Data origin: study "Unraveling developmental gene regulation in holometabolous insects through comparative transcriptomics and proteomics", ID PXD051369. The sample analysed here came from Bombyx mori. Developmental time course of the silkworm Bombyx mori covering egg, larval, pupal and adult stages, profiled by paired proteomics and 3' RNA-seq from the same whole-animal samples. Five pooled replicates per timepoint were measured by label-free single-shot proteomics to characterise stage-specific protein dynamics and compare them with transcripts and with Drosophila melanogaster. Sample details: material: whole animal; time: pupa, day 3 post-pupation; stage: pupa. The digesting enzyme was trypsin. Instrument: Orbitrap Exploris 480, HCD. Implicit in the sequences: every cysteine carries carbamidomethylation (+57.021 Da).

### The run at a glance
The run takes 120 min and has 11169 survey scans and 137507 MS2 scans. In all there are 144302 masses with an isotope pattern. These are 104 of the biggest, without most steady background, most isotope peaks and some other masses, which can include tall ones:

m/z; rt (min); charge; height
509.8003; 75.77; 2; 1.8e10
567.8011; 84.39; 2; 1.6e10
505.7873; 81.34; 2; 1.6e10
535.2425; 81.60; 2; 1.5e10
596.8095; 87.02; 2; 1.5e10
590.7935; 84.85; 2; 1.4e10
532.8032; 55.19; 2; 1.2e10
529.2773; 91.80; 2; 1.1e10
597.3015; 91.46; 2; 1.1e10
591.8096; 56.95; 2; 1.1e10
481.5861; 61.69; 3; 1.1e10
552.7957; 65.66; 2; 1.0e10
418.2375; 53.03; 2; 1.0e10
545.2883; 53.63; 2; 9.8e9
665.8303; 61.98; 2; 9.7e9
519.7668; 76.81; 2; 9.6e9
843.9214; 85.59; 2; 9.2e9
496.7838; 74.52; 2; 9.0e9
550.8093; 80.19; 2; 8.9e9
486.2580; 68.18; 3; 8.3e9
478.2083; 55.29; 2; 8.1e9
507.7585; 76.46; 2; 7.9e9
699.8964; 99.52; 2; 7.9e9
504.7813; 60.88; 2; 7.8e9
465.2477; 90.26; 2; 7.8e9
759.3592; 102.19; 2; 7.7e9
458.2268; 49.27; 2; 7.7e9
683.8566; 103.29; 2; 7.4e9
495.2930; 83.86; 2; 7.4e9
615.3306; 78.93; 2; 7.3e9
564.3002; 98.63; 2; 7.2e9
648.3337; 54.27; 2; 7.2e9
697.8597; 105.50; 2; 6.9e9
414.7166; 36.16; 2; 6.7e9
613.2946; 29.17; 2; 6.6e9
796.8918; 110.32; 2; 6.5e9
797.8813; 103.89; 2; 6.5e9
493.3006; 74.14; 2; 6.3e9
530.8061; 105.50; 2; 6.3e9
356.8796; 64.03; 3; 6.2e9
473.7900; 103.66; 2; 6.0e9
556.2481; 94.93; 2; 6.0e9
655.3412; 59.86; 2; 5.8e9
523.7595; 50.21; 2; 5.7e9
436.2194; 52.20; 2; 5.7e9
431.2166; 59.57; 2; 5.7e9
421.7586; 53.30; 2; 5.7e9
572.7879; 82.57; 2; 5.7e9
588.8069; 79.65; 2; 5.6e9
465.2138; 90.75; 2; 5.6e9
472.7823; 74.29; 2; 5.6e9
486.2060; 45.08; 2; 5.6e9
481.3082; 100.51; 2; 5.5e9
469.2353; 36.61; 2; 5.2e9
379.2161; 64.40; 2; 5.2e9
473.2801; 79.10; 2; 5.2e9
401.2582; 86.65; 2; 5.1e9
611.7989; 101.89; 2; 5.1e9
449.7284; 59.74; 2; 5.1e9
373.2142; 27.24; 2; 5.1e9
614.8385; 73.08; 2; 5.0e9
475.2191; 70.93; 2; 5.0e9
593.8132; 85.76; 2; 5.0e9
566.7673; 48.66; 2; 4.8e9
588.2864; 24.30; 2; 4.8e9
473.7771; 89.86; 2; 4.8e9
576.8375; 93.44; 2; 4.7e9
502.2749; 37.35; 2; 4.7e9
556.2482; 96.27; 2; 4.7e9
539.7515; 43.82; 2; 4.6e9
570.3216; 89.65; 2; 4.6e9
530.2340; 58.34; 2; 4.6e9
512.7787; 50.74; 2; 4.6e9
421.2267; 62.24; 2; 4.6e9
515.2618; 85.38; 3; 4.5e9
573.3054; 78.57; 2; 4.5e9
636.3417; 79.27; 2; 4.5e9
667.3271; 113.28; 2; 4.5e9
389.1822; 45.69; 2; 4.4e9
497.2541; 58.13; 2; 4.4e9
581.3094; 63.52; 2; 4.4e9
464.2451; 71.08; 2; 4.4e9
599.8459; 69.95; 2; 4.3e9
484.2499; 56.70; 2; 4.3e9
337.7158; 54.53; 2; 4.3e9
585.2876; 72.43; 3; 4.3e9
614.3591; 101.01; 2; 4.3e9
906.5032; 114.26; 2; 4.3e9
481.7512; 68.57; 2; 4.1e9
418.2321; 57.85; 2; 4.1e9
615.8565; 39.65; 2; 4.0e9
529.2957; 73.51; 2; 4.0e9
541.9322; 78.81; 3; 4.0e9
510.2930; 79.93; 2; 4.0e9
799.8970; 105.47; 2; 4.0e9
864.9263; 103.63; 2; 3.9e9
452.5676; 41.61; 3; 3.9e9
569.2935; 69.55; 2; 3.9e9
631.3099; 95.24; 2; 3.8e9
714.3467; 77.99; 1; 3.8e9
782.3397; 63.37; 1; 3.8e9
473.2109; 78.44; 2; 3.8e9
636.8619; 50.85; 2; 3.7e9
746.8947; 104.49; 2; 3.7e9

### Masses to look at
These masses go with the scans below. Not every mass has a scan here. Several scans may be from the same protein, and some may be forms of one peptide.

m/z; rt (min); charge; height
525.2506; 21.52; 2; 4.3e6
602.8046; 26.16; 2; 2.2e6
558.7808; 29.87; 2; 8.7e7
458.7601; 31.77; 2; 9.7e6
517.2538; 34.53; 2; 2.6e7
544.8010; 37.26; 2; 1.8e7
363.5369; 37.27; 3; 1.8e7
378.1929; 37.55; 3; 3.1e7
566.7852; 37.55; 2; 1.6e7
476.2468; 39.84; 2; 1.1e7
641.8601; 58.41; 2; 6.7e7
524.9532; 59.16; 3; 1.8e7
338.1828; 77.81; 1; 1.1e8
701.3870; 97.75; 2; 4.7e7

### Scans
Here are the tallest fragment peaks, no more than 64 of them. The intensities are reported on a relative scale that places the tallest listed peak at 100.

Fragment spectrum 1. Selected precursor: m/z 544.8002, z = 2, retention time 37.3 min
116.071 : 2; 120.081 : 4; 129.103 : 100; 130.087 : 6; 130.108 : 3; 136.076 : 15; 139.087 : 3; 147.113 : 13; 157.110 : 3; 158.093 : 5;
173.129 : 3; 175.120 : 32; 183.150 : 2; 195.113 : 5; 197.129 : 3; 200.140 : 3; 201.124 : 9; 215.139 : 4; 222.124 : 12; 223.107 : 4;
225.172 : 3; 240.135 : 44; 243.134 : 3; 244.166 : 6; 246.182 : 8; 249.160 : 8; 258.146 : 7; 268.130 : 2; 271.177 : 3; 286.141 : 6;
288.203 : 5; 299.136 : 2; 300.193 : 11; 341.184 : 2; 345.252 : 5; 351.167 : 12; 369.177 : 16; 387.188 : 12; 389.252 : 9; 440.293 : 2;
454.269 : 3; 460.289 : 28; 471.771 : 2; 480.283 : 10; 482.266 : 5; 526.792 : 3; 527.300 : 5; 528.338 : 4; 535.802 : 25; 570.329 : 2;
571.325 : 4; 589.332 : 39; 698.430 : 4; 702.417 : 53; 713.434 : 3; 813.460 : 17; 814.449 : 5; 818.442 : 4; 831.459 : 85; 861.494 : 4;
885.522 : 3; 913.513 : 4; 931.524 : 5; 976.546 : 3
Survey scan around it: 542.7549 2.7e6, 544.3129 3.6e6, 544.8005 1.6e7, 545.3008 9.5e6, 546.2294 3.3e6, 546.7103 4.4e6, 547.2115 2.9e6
Assigned peaks: 175.120: y1; 288.203: y2; 389.252: y3; 460.289: y4; 589.332: y5; 702.417: y6; 831.459: y7; 480.283: y8^2; 258.146: b2; 387.188: b3; 157.110: y1-H2O; 158.093: y1-NH3; 271.177: y2-NH3; 571.325: y5-H2O; 471.771: y8-NH3^2; 240.135: b2-H2O; 369.177: b3-H2O; 482.266: b4-H2O; 535.802: precursor-H2O^2; 197.129: internal TI-H2O; 215.139: internal TI; 243.134: internal EL
Putative IDs:
  EKELEATIR, 0.99

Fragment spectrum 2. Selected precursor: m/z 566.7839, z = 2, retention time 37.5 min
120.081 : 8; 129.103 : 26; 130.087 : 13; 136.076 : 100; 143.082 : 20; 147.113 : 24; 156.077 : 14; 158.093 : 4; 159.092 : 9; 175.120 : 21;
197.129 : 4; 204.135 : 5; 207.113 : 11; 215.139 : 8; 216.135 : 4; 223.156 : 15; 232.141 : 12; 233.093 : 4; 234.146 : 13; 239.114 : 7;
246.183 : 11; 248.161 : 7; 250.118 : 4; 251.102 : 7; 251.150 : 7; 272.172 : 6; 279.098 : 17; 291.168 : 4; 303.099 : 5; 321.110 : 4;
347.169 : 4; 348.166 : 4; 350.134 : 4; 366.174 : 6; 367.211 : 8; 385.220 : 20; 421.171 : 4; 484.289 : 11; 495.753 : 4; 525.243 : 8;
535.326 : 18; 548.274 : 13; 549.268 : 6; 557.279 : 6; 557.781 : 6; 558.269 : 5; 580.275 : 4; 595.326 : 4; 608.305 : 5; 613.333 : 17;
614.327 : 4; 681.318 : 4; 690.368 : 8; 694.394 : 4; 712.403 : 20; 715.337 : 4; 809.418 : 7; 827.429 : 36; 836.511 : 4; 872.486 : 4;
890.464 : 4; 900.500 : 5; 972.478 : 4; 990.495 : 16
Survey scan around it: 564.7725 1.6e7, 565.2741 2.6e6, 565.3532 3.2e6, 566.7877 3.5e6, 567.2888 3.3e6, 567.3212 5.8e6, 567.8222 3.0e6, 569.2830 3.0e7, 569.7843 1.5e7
Assigned peaks: 147.113: y1; 248.161: y2; 385.220: y3; 484.289: y4; 613.333: y5; 712.403: y6; 827.429: y7; 990.495: y8; 495.753: y8^2; 143.082: b2; 421.171: b4; 129.103: y1-H2O; 130.087: y1-NH3; 367.211: y3-H2O; 595.326: y5-H2O; 694.394: y6-H2O; 809.418: y7-H2O; 972.478: y8-H2O; 557.781: precursor-H2O^2; 558.269: precursor-NH3^2; 239.114: internal HT; 251.102: internal YD-CO; 279.098: internal YD; 350.134: internal AYD; 136.076: imm(Y)
Putative IDs:
  AAYDVEVHTK, 0.99

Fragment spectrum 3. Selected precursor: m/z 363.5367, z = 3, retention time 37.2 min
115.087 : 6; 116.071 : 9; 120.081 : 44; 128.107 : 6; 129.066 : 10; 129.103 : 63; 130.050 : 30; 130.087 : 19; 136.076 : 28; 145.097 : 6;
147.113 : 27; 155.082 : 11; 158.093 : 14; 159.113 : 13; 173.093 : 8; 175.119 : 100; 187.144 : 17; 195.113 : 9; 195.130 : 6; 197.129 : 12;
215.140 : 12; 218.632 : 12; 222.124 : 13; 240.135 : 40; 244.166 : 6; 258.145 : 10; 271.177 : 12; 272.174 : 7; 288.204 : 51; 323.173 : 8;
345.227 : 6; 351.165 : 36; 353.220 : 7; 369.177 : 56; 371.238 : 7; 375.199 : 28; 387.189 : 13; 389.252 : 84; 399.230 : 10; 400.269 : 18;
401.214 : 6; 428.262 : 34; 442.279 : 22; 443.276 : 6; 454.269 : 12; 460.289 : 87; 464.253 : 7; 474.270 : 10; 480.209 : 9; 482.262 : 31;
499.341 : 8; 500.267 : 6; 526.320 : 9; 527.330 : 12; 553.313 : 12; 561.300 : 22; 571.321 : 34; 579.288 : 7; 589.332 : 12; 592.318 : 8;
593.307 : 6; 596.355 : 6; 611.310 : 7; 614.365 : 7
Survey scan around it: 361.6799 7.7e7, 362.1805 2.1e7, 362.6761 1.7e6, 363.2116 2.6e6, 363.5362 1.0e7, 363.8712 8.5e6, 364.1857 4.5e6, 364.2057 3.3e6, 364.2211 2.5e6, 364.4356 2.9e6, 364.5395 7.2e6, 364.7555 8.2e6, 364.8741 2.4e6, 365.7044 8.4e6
The same neutral mass as scan 1, in a different charge state and at about the same time. The peaks in common include scan 1's b2, b3, y1, y2, y3, y4 and y5.
Assigned peaks: 175.119: y1; 288.204: y2; 389.252: y3; 195.130: y3^2; 460.289: y4; 589.332: y5; 258.145: b2; 387.189: b3; 158.093: y1-NH3; 271.177: y2-NH3; 371.238: y3-H2O; 442.279: y4-H2O; 571.321: y5-H2O; 240.135: b2-H2O; 369.177: b3-H2O; 482.262: b4-H2O; 611.310: b5-H2O; 145.097: internal AT-CO; 155.082: internal AT-H2O; 173.093: internal AT; 187.144: internal TI-CO; 197.129: internal TI-H2O; 215.140: internal TI
Putative IDs:
  EKELEATIR, 0.99

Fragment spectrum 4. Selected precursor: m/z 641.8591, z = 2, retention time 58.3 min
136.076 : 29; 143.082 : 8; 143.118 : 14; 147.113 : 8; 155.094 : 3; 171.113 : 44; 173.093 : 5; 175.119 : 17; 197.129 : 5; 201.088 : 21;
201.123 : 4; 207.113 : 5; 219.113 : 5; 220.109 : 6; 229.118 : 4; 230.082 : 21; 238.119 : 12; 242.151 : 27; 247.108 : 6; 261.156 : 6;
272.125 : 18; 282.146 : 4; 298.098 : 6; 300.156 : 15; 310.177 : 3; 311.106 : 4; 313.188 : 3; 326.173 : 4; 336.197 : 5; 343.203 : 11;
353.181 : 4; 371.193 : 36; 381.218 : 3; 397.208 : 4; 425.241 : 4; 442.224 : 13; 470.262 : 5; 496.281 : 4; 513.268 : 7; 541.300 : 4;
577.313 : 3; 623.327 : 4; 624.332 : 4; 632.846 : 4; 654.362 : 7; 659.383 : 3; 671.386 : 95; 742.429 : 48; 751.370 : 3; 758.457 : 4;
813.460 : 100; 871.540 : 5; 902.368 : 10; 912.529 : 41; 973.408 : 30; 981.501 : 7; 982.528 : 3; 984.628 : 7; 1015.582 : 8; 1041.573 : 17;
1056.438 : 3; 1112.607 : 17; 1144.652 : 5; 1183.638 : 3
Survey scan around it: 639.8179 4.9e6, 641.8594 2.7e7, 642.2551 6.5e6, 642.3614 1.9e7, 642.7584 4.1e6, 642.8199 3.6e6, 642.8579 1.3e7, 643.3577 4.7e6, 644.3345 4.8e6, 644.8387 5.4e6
Assigned peaks: 175.119: y1; 671.386: y6; 336.197: y6^2; 742.429: y7; 813.460: y8; 912.529: y9; 1041.573: y10; 1112.607: y11; 1183.638: y12; 171.113: b2; 242.151: b3; 371.193: b4; 470.262: b5; 541.300: b6; 654.362: y6-NH3; 353.181: b4-H2O; 143.118: a2; 143.082: internal AA; 173.093: internal AE-CO; 201.088: internal AE; 201.123: internal LS; 229.118: internal EV; 272.125: internal AAE; 282.146: internal AEV-H2O; 300.156: internal AEV
Putative IDs:
  VAAEVAAPLSQAR, 0.99

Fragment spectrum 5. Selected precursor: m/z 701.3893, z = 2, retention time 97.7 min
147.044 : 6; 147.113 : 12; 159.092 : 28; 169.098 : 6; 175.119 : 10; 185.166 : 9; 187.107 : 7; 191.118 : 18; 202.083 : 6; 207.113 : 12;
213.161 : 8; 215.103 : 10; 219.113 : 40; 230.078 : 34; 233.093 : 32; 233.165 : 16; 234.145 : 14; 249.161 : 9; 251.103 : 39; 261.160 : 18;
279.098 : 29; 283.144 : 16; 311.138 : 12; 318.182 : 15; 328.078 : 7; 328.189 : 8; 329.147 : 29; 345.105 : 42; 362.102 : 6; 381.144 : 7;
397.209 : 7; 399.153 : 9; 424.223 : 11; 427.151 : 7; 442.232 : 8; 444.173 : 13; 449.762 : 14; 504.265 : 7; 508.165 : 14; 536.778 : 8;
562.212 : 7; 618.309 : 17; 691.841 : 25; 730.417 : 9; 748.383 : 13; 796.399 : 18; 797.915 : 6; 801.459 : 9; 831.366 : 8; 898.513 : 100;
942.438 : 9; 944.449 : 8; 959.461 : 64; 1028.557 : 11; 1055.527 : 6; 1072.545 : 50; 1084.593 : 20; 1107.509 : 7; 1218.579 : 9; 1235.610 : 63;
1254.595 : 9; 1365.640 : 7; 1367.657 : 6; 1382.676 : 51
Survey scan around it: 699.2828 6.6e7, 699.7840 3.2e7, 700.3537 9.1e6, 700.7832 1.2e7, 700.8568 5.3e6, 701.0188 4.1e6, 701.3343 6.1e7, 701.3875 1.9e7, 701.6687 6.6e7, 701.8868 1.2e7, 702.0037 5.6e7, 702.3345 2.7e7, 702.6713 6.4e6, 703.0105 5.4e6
Assigned peaks: 175.119: y1; 730.417: y6; 801.459: y7; 898.513: y8; 449.762: y8^2; 1084.593: y9; 219.113: b2; 318.182: b3; 504.265: b4; 191.118: a2; 159.092: imm(W)
Putative IDs:
  AFVWPAIQSVQR, 0.99
Likely also present: YDNDVLFYIYNREYSK, 3+, precursor 701.33. Ions: 147.113: y1; 234.145: y2; 279.098: b2; 397.209: y3; 508.165: b4; 796.399: y6; 959.461: y7; 1072.545: y8; 1235.610: y9; 1382.676: y10

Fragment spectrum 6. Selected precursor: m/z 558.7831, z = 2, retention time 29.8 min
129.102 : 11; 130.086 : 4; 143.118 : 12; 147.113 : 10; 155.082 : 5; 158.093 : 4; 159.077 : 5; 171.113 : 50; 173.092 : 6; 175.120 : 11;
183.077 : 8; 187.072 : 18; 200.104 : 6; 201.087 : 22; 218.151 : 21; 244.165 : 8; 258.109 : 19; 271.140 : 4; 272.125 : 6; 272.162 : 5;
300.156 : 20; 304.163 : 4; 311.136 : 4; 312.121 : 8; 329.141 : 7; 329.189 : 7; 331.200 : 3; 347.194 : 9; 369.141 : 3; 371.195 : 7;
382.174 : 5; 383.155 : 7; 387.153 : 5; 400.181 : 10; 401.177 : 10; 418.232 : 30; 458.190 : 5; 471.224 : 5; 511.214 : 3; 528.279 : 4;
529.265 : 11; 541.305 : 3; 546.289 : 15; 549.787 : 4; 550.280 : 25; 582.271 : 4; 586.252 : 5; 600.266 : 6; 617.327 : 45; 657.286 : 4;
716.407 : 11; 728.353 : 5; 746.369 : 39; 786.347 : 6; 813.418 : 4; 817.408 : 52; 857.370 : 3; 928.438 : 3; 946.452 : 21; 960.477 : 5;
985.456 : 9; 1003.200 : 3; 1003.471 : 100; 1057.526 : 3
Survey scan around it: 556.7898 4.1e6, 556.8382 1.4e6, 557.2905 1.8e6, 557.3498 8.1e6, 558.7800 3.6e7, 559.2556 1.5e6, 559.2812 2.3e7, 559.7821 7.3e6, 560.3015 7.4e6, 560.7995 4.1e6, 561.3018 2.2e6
Assigned peaks: 147.113: y1; 218.151: y2; 347.194: y3; 418.232: y4; 546.289: y5; 617.327: y6; 746.369: y7; 817.408: y8; 946.452: y9; 1003.471: y10; 171.113: b2; 300.156: b3; 371.195: b4; 129.102: y1-H2O; 130.086: y1-NH3; 528.279: y5-H2O; 529.265: y5-NH3; 728.353: y7-H2O; 928.438: y9-H2O; 985.456: y10-H2O; 143.118: a2; 272.162: a3; 159.077: internal GE-CO; 173.092: internal EA-CO; 183.077: internal EA-H2O; 187.072: internal GE; 200.104: internal AQ; 201.087: internal EA; 258.109: internal GEA; 271.140: internal AQA; 272.125: internal AEA; 387.153: internal GEAE; 400.181: internal AEAQ
Putative IDs:
  IGEAEAQAEAK, 0.99

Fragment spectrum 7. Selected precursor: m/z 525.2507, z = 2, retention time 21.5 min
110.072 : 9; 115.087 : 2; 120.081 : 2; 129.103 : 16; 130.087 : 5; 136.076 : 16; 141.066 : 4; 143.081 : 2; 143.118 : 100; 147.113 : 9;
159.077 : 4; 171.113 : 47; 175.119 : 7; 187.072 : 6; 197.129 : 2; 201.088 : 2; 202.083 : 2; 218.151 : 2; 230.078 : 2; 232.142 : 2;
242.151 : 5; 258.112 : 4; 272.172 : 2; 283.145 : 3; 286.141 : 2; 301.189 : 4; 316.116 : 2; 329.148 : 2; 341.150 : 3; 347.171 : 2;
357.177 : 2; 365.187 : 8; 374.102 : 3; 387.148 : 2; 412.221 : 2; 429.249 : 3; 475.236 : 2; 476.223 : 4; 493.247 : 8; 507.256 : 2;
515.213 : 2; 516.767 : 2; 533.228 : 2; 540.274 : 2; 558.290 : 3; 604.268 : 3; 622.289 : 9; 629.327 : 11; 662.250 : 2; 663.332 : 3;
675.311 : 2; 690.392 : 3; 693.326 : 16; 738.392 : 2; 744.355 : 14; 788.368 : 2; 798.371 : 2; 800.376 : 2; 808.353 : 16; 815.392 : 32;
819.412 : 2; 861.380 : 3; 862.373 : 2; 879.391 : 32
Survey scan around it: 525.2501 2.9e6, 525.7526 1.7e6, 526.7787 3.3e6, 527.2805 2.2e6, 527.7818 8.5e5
Assigned peaks: 147.113: y1; 218.151: y2; 365.187: y3; 493.247: y4; 622.289: y5; 693.326: y6; 808.353: y7; 879.391: y8; 171.113: b2; 242.151: b3; 357.177: b4; 129.103: y1-H2O; 130.087: y1-NH3; 301.189: y3-CH4SO; 429.249: y4-CH4SO; 475.236: y4-H2O; 476.223: y4-NH3; 558.290: y5-CH4SO; 629.327: y6-CH4SO; 675.311: y6-H2O; 744.355: y7-CH4SO; 815.392: y8-CH4SO; 861.380: y8-H2O; 143.118: a2; 159.077: internal AD-CO; 187.072: internal AD; 201.088: internal AE; 258.112: internal EQ; 286.141: internal VAD; 316.116: internal DAE; 329.148: internal AEQ
Putative IDs:
  AVADAEQM(ox)AK, 0.99

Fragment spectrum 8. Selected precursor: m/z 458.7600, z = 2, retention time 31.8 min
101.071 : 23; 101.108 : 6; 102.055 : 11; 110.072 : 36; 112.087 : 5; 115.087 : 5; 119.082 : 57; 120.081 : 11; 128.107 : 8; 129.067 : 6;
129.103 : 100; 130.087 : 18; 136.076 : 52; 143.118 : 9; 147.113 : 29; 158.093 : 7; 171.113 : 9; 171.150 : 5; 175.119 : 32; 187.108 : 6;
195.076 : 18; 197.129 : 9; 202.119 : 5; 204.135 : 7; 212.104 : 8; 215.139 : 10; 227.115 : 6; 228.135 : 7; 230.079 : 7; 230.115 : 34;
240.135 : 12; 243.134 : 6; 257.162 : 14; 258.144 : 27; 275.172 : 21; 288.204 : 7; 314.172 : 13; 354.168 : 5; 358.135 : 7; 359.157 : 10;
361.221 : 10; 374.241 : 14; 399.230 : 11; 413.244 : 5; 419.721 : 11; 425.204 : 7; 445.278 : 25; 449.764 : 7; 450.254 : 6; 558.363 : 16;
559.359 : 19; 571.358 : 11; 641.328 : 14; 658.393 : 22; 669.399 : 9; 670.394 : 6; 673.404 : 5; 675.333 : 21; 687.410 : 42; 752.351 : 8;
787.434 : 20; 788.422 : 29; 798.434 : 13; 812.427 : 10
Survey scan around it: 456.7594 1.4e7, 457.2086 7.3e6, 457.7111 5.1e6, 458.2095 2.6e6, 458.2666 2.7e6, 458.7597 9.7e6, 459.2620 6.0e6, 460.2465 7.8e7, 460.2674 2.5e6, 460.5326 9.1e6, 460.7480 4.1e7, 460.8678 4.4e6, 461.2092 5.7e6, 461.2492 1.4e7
Assigned peaks: 147.113: y1; 275.172: y2; 374.241: y3; 445.278: y4; 558.363: y5; 687.410: y6; 230.115: b2; 359.157: b3; 129.103: y1-H2O; 130.087: y1-NH3; 257.162: y2-H2O; 258.144: y2-NH3; 669.399: y6-H2O; 798.434: y7-NH3; 399.230: y7-H2O^2; 212.104: b2-H2O; 202.119: a2; 314.172: internal EIA; 413.244: internal EIAV; 101.071: imm(Q); 101.108: imm(K); 102.055: imm(E)
Putative IDs:
  TQEIAVQK, 0.99

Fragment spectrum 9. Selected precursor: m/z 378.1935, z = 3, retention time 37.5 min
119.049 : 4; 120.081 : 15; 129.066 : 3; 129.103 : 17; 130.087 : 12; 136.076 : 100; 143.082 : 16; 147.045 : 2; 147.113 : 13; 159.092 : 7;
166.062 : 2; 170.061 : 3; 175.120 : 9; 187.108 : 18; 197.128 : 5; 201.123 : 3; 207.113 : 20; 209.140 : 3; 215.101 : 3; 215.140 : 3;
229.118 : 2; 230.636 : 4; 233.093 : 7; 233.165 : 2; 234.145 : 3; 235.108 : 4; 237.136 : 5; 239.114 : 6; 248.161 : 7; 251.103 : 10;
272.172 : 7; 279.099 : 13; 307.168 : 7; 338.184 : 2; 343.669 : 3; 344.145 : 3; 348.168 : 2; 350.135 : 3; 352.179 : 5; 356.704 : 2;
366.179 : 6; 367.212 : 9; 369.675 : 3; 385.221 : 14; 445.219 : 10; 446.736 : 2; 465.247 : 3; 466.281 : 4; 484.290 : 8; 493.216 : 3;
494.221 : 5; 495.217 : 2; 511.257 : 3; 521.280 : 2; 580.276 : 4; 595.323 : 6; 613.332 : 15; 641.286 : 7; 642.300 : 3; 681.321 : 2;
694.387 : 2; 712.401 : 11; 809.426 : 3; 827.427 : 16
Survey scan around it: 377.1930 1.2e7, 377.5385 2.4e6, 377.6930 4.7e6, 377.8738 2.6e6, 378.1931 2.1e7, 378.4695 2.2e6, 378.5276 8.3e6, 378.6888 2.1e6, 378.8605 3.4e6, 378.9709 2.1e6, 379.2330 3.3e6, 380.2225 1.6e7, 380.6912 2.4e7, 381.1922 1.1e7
Same neutral mass as scan 2, in a different charge state and at about the same time. Recurring here: scan 2's b2, y1, y2, y3, y4, y5, y6 and y7.
Assigned peaks: 147.113: y1; 248.161: y2; 385.221: y3; 484.290: y4; 613.332: y5; 307.168: y5^2; 712.401: y6; 356.704: y6^2; 827.427: y7; 143.082: b2; 129.103: y1-H2O; 130.087: y1-NH3; 367.212: y3-H2O; 466.281: y4-H2O; 595.323: y5-H2O; 694.387: y6-H2O; 187.108: internal DV-CO; 201.123: internal VE-CO; 207.113: internal AY-CO; 209.140: internal VH-CO; 215.101: internal DV; 229.118: internal VE; 235.108: internal AY; 237.136: internal VH; 239.114: internal HT; 251.103: internal YD-CO; 279.099: internal YD; 338.184: internal VHT; 344.145: internal DVE; 348.168: internal EVH-H2O; 350.135: internal AYD; 366.179: internal EVH; 465.247: internal VEVH; 136.076: imm(Y)
Putative IDs:
  AAYDVEVHTK, 0.99

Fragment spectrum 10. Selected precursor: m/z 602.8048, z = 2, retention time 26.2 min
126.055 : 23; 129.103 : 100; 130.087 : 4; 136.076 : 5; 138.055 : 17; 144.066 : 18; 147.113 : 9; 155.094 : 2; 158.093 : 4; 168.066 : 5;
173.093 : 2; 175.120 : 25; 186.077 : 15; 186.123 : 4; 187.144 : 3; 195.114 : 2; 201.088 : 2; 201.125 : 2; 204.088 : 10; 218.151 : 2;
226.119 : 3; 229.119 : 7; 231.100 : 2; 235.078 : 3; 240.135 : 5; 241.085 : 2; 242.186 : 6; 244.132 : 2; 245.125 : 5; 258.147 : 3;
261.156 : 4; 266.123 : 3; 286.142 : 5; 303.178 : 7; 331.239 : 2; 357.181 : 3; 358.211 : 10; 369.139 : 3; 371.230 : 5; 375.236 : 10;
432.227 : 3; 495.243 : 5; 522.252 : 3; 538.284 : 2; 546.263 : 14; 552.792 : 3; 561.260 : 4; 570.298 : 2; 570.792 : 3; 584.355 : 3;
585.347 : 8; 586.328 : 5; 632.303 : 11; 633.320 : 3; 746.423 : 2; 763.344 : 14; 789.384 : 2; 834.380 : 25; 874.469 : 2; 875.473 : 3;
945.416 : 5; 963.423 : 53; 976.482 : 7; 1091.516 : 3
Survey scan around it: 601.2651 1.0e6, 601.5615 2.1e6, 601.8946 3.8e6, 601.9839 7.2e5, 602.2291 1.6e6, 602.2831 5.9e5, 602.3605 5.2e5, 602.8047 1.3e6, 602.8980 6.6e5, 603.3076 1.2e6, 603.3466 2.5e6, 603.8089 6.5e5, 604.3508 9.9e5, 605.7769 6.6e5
Assigned peaks: 175.120: y1; 303.178: y2; 561.260: y4; 632.303: y5; 763.344: y6; 834.380: y7; 963.423: y8; 1091.516: y9; 546.263: y9^2; 242.186: b2; 371.230: b3; 158.093: y1-NH3; 945.416: y8-H2O
Putative IDs:
  IKEAMAEEQR, 0.99

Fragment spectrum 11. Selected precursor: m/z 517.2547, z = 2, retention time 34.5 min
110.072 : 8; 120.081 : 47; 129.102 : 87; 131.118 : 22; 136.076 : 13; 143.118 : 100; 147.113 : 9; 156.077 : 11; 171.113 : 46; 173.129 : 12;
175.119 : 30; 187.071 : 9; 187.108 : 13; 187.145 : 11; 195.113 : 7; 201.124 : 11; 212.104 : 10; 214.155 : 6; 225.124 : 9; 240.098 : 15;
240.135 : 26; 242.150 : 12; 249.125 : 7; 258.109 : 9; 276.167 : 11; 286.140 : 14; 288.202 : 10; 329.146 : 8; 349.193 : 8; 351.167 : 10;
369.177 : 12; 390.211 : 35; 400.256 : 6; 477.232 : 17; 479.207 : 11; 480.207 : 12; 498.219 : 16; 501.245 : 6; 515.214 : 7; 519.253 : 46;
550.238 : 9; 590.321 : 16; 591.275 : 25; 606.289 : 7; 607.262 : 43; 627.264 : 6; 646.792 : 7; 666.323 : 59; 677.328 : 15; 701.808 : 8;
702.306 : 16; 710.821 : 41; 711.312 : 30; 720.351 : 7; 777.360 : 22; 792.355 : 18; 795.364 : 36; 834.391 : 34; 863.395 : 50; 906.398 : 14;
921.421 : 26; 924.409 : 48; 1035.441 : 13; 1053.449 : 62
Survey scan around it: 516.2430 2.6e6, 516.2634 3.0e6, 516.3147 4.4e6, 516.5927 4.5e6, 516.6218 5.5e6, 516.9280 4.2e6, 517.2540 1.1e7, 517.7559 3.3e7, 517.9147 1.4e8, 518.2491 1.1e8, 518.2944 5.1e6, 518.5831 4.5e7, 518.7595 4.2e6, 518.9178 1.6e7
Relative to scan 7, this peptide measures about 15.99 Da lighter. The peaks in common include scan 7's b2, b3 and y1. Shifted by that mass: that scan's y3 to 349.193, y5 to 606.289, y6 to 677.328, y7 to 792.355, y8 to 863.395.
Assigned peaks: 147.113: y1; 349.193: y3; 606.289: y5; 677.328: y6; 792.355: y7; 863.395: y8; 171.113: b2; 242.150: b3; 129.102: y1-H2O; 201.124: y2-NH3; 143.118: a2; 214.155: a3; 258.109: internal ADA; 286.140: internal VAD; 329.146: internal AEQ
Putative IDs:
  AVADAEQMAK, 0.99
Likely also present: IQEKEEEFENTR, 3+, precursor 517.91. Ions: 175.119: y1; 276.167: y2; 390.211: y3; 519.253: y4; 666.323: y5; 795.364: y6; 924.409: y7; 1053.449: y8

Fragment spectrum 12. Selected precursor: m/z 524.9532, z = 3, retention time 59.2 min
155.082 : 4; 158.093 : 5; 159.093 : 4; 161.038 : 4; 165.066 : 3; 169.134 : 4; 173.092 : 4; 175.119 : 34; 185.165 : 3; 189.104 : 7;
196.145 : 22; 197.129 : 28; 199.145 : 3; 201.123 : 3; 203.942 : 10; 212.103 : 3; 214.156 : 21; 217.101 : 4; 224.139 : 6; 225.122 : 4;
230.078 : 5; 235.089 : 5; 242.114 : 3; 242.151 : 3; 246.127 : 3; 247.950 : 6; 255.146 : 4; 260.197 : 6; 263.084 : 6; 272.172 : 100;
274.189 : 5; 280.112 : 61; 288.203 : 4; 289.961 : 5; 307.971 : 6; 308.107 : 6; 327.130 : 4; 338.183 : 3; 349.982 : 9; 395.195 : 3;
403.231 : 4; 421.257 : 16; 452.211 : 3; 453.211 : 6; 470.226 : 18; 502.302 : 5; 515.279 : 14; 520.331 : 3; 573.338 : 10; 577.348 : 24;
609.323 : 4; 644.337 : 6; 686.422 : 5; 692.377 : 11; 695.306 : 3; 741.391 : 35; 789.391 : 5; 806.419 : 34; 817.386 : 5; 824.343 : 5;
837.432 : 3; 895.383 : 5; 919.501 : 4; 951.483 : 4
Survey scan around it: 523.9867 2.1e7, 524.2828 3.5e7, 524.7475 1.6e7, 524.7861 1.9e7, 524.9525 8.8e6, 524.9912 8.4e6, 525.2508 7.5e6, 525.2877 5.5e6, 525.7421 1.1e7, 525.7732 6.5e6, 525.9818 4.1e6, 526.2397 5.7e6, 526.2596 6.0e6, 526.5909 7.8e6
Assigned peaks: 175.119: y1; 403.231: y3; 502.302: y4; 573.338: y5; 686.422: y6; 158.093: y1-NH3
Putative IDs:
  IKEEQMQIAVVER, 0.70
  something unlisted, 0.30

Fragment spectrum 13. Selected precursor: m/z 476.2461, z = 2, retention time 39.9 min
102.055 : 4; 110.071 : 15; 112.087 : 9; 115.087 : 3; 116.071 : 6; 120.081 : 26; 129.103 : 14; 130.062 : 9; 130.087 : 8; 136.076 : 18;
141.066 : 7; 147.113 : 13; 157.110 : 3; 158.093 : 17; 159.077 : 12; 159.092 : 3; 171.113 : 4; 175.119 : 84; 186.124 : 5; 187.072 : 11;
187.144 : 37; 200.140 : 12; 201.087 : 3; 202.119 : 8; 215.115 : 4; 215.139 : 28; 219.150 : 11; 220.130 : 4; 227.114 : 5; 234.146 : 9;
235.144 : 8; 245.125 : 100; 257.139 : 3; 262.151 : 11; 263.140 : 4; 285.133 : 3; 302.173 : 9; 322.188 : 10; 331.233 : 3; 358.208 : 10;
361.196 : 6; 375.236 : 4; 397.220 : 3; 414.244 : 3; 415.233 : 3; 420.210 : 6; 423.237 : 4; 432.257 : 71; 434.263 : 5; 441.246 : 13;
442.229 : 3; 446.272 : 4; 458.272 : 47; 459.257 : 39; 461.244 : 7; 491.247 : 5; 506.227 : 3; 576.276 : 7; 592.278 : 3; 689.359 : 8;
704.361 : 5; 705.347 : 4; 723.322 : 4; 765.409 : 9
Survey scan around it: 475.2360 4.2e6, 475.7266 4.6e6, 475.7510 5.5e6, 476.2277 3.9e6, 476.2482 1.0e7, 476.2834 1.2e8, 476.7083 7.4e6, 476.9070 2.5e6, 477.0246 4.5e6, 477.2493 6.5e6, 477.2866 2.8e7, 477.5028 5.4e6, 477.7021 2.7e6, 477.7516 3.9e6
Assigned peaks: none made
Putative IDs: none found

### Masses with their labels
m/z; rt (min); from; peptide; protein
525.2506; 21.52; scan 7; AVADAEQM(ox)AK; Band 7 domain-containing protein (A0A8R2M8Q9)
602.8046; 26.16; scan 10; IKEAMAEEQR; Band 7 domain-containing protein (A0A8R2M8Q9)
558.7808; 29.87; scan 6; IGEAEAQAEAK; Band 7 domain-containing protein (A0A8R2M8Q9)
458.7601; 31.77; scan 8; TQEIAVQK; Band 7 domain-containing protein (A0A8R2M8Q9)
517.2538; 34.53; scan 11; AVADAEQMAK; Band 7 domain-containing protein (A0A8R2M8Q9)
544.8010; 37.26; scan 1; EKELEATIR; Band 7 domain-containing protein (A0A8R2M8Q9)
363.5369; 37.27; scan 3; EKELEATIR; Band 7 domain-containing protein (A0A8R2M8Q9)
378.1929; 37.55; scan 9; AAYDVEVHTK; Band 7 domain-containing protein (A0A8R2M8Q9)
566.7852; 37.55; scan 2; AAYDVEVHTK; Band 7 domain-containing protein (A0A8R2M8Q9)
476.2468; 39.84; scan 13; unknown; -
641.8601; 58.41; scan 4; VAAEVAAPLSQAR; Band 7 domain-containing protein (A0A8R2M8Q9)
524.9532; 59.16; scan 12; IKEEQMQIAVVER (uncertain); Band 7 domain-containing protein (A0A8R2M8Q9), if the peptide is right
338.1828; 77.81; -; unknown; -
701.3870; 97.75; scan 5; AFVWPAIQSVQR; Band 7 domain-containing protein (A0A8R2M8Q9)

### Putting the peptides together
- Scans 1, 2, 3, 4, 5, 6, 7, 8, 9, 10 and 11: 8 peptides of Band 7 domain-containing protein (A0A8R2M8Q9). These scans cover residues 32-43, 184-204, 227-236, 268-275, 282-290, 337-346 and 370-382 of its 448 residues. Scan 12 may belong here too.